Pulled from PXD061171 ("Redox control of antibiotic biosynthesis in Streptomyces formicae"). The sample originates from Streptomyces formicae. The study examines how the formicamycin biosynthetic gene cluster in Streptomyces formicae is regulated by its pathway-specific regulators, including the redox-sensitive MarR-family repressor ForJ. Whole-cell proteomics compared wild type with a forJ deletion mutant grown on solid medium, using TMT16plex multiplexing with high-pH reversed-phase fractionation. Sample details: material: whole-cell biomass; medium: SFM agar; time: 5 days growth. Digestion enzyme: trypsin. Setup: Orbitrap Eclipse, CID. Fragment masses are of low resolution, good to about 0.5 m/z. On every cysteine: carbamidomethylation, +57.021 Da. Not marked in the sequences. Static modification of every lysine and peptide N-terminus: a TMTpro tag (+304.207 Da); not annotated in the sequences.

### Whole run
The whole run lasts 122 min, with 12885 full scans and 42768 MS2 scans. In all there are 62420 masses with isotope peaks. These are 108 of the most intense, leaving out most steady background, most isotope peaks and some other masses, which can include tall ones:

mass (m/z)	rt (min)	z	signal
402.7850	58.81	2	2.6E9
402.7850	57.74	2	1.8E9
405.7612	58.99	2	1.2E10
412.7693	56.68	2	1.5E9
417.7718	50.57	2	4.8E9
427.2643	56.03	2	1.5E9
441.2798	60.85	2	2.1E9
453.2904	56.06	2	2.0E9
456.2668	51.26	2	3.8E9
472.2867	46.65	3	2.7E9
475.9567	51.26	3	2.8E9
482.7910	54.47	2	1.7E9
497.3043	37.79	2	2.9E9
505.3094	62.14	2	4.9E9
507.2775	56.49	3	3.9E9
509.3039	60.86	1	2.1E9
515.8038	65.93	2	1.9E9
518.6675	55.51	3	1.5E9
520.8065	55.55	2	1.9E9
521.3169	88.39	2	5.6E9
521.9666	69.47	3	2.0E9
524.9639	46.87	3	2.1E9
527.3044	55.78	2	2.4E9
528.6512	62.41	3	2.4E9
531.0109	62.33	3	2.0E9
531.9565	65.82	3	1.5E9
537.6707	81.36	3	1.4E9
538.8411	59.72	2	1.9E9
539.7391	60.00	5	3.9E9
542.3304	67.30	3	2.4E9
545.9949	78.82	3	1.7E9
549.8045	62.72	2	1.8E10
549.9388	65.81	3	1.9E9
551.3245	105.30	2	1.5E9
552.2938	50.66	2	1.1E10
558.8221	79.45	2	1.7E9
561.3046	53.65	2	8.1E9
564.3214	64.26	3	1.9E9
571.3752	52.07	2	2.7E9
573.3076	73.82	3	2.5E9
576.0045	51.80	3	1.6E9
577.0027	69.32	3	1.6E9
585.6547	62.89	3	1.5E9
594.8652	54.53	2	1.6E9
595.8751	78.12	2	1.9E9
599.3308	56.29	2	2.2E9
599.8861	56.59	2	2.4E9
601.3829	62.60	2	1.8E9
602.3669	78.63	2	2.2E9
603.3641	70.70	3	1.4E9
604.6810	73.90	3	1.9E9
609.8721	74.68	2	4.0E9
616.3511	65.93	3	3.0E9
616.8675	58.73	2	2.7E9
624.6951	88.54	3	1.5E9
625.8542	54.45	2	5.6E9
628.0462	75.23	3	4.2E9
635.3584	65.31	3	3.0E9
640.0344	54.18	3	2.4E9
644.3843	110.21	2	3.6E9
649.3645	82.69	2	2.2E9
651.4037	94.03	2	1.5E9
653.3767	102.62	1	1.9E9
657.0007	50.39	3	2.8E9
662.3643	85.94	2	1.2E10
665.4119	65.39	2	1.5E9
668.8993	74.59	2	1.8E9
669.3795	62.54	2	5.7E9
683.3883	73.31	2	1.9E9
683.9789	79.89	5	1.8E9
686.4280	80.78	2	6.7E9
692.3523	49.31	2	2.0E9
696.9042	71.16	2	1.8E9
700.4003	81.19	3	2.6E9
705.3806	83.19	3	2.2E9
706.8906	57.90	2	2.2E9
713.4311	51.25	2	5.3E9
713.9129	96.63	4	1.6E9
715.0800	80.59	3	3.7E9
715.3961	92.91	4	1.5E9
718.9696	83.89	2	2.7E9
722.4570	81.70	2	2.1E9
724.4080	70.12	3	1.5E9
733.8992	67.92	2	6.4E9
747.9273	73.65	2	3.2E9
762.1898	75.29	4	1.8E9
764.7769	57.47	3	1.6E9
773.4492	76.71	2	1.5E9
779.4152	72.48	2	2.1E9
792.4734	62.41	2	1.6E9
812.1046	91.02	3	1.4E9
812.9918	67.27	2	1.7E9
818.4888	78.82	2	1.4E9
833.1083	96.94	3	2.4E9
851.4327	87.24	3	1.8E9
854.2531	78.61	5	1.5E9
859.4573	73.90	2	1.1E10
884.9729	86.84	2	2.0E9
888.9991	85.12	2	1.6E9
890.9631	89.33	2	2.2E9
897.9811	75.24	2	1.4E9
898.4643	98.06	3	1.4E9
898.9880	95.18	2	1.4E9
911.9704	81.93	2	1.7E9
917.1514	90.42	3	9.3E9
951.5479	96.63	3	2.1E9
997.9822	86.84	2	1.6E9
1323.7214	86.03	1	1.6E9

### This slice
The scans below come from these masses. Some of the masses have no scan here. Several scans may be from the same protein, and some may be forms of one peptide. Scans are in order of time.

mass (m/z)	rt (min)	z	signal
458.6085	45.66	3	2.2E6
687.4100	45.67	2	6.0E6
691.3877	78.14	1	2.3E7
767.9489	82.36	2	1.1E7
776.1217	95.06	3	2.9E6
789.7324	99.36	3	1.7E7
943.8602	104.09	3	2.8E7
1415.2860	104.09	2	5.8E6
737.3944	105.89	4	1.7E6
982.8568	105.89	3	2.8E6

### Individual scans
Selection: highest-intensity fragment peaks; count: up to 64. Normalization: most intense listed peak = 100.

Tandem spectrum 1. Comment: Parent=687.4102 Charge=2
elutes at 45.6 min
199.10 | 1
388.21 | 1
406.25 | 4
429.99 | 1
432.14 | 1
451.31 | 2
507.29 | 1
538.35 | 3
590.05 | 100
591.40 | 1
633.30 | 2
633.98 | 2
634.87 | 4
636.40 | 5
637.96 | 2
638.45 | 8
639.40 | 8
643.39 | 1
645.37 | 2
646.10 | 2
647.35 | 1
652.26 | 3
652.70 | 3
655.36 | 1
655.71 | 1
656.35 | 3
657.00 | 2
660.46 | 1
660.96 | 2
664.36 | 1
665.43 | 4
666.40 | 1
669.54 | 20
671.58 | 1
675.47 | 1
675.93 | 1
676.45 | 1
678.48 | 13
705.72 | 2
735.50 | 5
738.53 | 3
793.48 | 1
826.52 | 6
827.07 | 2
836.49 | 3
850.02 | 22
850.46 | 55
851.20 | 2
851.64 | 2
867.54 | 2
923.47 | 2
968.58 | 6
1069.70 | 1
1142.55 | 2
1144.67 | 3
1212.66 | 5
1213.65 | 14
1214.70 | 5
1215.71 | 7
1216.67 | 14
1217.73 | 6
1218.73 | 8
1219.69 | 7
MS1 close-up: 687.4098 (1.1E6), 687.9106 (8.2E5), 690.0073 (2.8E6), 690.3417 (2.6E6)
Fragment assignments: y1 +K at 451.31, y2 +S at 538.35, y3 +T at 639.40, y4 +V at 738.53, y6 +TE at 968.58, b1 +T at 406.25, b3 +TE at 636.40, b4 +V at 735.50, b5 +T at 836.49, y5-NH3 at 850.46, precursor-H2O(2+) at 678.48
First choice: TTEVTSK [99%]

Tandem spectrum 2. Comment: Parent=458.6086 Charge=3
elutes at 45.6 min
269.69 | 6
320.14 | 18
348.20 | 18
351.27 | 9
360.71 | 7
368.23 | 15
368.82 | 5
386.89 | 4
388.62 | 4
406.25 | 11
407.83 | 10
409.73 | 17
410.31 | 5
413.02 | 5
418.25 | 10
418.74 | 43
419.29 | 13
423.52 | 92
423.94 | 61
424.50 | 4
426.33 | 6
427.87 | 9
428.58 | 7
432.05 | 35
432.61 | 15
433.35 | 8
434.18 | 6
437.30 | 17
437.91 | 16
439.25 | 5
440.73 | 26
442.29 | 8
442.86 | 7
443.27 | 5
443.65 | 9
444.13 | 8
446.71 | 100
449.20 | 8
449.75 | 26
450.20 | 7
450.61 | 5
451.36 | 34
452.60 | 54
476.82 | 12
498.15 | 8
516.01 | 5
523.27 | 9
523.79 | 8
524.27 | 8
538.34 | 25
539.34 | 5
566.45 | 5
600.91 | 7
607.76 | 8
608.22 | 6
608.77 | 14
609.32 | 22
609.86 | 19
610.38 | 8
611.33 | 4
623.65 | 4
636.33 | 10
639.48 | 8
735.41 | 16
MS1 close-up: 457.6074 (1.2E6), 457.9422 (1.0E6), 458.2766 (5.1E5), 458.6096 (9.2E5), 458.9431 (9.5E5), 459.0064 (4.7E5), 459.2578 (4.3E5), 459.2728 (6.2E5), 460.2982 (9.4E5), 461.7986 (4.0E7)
Same neutral mass as scan 1, in a different charge state and at about the same time. Recurring here: scan 1's b1, b3, b4, y1, y2 and y3.
Fragment assignments: y1 +K at 451.36, y2 +S at 538.34, y3 +T at 639.48, b1 +T at 406.25, b3 +TE at 636.33, b4 +V at 735.41, b4(2+) at 368.23, b5(2+) +T at 418.74, y1-H2O at 433.35, precursor-H2O(3+) at 452.60, y2 M+1 at 539.34
First choice: TTEVTSK [98%]

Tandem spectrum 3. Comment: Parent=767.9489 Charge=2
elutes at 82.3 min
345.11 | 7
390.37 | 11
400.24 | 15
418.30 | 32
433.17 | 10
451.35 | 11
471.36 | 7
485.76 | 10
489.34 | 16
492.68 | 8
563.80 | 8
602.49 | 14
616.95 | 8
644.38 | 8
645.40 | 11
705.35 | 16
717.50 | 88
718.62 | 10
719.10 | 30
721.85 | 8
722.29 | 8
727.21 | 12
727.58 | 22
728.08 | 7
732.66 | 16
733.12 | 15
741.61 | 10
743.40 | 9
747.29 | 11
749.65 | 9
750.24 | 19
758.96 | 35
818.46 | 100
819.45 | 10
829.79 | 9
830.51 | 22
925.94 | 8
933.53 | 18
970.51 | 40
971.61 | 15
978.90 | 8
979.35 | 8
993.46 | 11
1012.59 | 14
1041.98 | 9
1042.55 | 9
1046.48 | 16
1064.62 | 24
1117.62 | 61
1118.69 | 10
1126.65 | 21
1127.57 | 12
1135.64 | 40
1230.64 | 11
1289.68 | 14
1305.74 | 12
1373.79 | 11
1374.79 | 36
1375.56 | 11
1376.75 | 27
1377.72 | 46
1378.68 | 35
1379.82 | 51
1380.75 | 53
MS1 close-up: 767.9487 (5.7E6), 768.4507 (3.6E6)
Fragment assignments: y4 at 400.24, y7 +YAA at 705.35, y8 +L at 818.46, y9 +D at 933.53, y10 +L at 1046.48, y11 +A at 1117.62, b1 +L at 418.30, b2 +A at 489.34, b3 +L at 602.49, b4 +D at 717.50, b5 +L at 830.51, b6 +Y at 993.46, b7 +A at 1064.62, b8 +A at 1135.64, a1 at 390.37, precursor-H2O(2+) at 758.96, b4 M+1 at 718.62, y8 M+1 at 819.45, y11 M+1 at 1118.69
First choice: LALDLYAAPAGR [99%]

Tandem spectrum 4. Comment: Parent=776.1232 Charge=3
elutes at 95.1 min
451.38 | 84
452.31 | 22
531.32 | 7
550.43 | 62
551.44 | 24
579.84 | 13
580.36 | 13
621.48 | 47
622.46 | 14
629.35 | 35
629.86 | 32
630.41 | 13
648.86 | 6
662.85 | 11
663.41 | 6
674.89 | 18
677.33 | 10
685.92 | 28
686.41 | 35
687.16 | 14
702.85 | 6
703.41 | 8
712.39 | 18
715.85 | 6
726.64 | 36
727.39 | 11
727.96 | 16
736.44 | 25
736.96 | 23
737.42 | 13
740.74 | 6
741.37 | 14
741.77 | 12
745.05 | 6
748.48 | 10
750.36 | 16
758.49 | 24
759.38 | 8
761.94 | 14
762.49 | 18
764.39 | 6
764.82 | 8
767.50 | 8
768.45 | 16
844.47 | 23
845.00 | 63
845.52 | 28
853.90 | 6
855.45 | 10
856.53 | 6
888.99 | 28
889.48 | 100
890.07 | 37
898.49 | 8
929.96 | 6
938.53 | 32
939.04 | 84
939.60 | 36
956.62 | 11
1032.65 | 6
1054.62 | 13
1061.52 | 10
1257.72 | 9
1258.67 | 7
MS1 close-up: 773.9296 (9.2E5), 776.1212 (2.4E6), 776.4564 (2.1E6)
Fragment assignments: y1 +K at 451.38, y2 +V at 550.43, y3 +A at 621.48, y4 +F at 768.45, y5 +S at 855.45, y6 +T at 956.62, y10(2+) at 648.86, b9(2+) at 579.84, b10 +V at 1257.72, b10(2+) at 629.35, b11(2+) +I at 685.92, b12(2+) +T at 736.44, b15(2+) +SFA at 889.48, b16(2+) +V at 938.53, b14-H2O(2+) at 844.47, y1 M+1 at 452.31, y3 M+1 at 622.46, y5 M+1 at 856.53, b10 M+1 at 1258.67
First choice: PVVDVDTAGVITSFAVK [99%]

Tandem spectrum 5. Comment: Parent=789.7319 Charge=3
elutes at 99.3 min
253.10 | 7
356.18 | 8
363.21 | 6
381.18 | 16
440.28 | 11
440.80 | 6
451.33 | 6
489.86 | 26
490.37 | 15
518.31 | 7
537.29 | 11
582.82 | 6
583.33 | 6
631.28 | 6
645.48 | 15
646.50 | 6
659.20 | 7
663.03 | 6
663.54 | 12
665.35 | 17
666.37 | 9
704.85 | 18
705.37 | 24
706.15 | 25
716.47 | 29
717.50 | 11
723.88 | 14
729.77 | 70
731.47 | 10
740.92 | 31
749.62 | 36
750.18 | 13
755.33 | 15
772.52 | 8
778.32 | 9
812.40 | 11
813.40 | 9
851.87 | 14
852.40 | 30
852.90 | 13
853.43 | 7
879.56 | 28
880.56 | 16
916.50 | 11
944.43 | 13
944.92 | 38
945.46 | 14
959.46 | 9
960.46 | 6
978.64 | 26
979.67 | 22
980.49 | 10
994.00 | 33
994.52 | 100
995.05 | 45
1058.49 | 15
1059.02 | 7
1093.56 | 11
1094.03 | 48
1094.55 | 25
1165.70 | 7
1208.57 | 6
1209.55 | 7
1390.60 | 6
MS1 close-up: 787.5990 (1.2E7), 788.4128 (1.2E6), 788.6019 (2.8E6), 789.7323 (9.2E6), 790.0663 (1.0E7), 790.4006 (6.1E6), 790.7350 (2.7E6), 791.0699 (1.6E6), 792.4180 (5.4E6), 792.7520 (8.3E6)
Fragment assignments: y2 +AY at 253.10, y3 +Q at 381.18, y5 +GV at 537.29, y6 +Q at 665.35, y7 +F at 812.40, y8 +F at 959.46, b3 +QLV at 645.48, b4 +A at 716.47, b5 +Y at 879.56, b5(2+) at 440.28, b6 +V at 978.64, b6(2+) at 489.86, b8(2+) +GE at 582.82, b10(2+) +DE at 704.85, b11(2+) +F at 778.32, b12(2+) +F at 852.40, b14(2+) +QG at 944.92, b15(2+) +V at 994.00, b16(2+) +Q at 1058.49, b17(2+) +A at 1094.03, y3-H2O at 363.21, b9-H2O(2+) at 631.28, b3 M+1 at 646.50, y6 M+1 at 666.37, b4 M+1 at 717.50, b5 M+1 at 880.56, y8 M+1 at 960.46
First choice: QLVAYVGEDEFFQGVQAY [90%]

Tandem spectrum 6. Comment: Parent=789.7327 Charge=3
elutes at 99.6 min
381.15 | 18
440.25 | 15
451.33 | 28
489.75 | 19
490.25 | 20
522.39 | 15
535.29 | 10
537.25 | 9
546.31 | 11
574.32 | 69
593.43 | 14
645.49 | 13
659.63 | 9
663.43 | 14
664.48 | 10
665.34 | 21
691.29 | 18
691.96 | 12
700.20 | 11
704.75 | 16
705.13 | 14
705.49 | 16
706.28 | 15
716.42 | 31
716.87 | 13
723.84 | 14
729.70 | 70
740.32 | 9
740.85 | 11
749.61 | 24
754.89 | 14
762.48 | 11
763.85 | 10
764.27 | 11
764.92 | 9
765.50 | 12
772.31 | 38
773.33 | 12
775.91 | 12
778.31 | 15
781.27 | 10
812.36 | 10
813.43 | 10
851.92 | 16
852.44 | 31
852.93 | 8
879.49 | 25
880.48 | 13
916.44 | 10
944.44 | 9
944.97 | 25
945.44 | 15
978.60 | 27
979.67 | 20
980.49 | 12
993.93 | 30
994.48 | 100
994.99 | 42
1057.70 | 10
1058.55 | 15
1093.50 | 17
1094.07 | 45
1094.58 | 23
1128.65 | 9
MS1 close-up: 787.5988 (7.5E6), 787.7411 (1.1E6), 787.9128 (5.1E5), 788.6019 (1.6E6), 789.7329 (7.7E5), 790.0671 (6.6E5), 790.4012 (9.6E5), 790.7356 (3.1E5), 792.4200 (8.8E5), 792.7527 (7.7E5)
The same precursor as scan 5 and at about the same time. Recurring here: that scan's b11(2+), b12(2+), b14(2+), b15(2+), y3, y5, y6 and y7.
Fragment assignments: y3 +QAY at 381.15, y5 +GV at 537.25, y6 +Q at 665.34, y7 +F at 812.36, b2 +QL at 546.31, b3 +V at 645.49, b4 +A at 716.42, b5 +Y at 879.49, b6 +V at 978.60, b10(2+) at 704.75, b11(2+) +F at 778.31, b12(2+) +F at 852.44, b14(2+) +QG at 944.44, b15(2+) +V at 994.48, b17(2+) +QA at 1093.50, b5 M+1 at 880.48, b6 M+1 at 979.67
First choice: QLVAYVGEDEFFQGVQAY [90%]

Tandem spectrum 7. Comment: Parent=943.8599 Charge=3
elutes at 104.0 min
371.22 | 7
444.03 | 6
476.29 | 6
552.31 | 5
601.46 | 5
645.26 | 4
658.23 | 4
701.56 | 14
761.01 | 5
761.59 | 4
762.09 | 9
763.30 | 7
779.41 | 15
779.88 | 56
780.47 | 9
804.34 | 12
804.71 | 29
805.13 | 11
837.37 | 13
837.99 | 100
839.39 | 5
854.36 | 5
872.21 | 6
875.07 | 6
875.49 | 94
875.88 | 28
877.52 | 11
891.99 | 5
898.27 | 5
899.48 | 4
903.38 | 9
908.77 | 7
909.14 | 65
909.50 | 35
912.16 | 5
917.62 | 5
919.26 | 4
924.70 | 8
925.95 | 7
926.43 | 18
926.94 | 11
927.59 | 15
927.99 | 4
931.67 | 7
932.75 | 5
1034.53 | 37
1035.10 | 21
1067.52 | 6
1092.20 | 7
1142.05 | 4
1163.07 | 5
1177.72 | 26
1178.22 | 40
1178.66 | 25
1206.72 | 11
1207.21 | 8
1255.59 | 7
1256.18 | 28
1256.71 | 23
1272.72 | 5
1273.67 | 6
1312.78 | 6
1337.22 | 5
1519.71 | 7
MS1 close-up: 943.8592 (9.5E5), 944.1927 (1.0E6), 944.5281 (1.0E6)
Fragment assignments: y5 at 476.29, y13 at 1272.72, b10(2+) at 701.56, b11(2+) +R at 779.88, b14(2+) +PVV at 926.94, b16(2+) +DV at 1034.53, b18(2+) +DT at 1142.05, b19(2+) +A at 1177.72, b21(2+) +GV at 1256.18, b13(2+) or a5 at 877.52
First choice: WLETAGINVLRPVVDVDTAGVITS [65%]

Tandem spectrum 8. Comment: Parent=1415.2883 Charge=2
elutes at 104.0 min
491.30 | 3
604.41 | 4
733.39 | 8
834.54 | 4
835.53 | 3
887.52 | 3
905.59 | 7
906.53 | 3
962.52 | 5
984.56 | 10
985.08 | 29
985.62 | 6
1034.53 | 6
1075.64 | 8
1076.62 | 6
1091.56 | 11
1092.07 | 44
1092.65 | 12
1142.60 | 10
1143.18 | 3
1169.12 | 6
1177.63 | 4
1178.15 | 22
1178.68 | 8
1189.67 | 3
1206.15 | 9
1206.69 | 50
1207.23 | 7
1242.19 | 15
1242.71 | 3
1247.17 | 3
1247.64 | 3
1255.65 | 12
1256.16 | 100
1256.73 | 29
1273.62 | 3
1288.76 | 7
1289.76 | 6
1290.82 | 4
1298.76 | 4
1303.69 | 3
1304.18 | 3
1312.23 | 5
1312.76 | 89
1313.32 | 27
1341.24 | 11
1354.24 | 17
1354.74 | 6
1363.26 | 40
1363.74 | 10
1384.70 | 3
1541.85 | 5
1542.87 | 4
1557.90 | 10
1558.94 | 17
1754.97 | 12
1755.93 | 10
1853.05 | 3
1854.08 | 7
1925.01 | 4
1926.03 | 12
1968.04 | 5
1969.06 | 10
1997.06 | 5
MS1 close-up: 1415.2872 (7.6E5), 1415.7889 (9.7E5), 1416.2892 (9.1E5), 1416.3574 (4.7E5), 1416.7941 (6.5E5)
Fragment assignments: y15 at 1541.85, y17 +NV at 1754.97, y19 +GI at 1925.01, b1 +W at 491.30, b2 +L at 604.41, b3 +E at 733.39, b4 +T at 834.54, b5 +A at 905.59, b6 +G at 962.52, b7 +I at 1075.64, b8 +N at 1189.67, b9 +V at 1288.76, b11 +LR at 1557.90, b14 +PVV at 1853.05, b15 +D at 1968.04, b15(2+) at 984.56, b17(2+) +VD at 1092.07, b18(2+) +T at 1142.60, b19(2+) +A at 1178.15, b20(2+) +G at 1206.15, b21(2+) +V at 1256.16, b23(2+) +IT at 1363.26, b5-H2O at 887.52, b10-NH3 at 1384.70, b4 M+1 at 835.53, b5 M+1 at 906.53, b9 M+1 at 1289.76, y15 M+1 at 1542.87, y17 M+1 at 1755.93
First choice: WLETAGINVLRPVVDVDTAGVITS [99%]

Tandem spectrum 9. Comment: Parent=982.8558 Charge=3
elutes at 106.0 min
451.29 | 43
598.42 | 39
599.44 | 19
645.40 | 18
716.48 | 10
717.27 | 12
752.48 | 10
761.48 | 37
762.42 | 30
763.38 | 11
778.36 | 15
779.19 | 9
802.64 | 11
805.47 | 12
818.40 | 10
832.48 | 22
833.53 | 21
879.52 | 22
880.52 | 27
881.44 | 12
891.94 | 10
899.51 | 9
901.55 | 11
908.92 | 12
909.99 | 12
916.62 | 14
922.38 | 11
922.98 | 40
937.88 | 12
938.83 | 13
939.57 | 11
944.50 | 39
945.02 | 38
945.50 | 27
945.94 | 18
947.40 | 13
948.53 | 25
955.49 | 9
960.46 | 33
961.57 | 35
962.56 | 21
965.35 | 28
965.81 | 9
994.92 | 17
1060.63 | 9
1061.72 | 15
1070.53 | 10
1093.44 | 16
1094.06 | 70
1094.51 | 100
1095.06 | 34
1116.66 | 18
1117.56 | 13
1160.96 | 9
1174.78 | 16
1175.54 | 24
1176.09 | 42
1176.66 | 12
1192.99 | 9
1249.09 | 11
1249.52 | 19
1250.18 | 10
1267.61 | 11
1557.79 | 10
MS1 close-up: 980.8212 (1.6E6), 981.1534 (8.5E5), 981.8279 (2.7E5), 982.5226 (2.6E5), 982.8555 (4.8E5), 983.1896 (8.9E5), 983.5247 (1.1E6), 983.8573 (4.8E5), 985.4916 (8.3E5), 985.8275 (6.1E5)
Compared with scan 6, the neutral mass is about 579.37 Da heavier. Recurring here: that scan's b3, b4, b5, b11(2+) and b14(2+). Shifted by that mass: scan 6's y3 to 960.46 (y5 here), y5 to 1116.66 (y7 here).
Fragment assignments: y1 +K at 451.29, y2 +F at 598.42, y3 +Y at 761.48, y4 +A at 832.48, y5 +Q at 960.46, y7 +GV at 1116.66, y12(2+) at 891.94, b3 +QLV at 645.40, b4 +A at 716.48, b5 +Y at 879.52, b11(2+) at 778.36, b14(2+) +FQG at 944.50, b17(2+) +VQA at 1094.06, b18(2+) +Y at 1175.54, b6-NH3 at 961.57, y2 M+1 at 599.44, b6-NH3 M+1 at 962.56, y7 M+1 at 1117.56
First choice: QLVAYVGEDEFFQGVQAYFK [99%]

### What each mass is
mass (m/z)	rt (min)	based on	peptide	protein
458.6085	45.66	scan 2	TTEVTSK	cmk
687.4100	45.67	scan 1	TTEVTSK	cmk
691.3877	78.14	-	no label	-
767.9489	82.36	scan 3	LALDLYAAPAGR	Aminopeptidase N (A0A291Q7N3)
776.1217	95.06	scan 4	PVVDVDTAGVITSFAVK	Aminopeptidase N (A0A291Q7N3)
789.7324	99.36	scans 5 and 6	QLVAYVGEDEFFQGVQAY	Aminopeptidase N (A0A291Q7N3)
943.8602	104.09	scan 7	WLETAGINVLRPVVDVDTAGVITS (uncertain)	Aminopeptidase N (A0A291Q7N3), if the peptide is right
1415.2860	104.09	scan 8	WLETAGINVLRPVVDVDTAGVITS	Aminopeptidase N (A0A291Q7N3)
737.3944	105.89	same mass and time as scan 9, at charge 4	QLVAYVGEDEFFQGVQAYFK	Aminopeptidase N (A0A291Q7N3)
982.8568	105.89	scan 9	QLVAYVGEDEFFQGVQAYFK	Aminopeptidase N (A0A291Q7N3)

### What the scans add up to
- Scans 3, 4, 5, 6, 8 and 9: 5 peptides of Aminopeptidase N (KY5_2782, A0A291Q7N3). These scans cover residues 396-415, 446-473 and 619-630 of its 855 residues. Scan 7 may belong here too.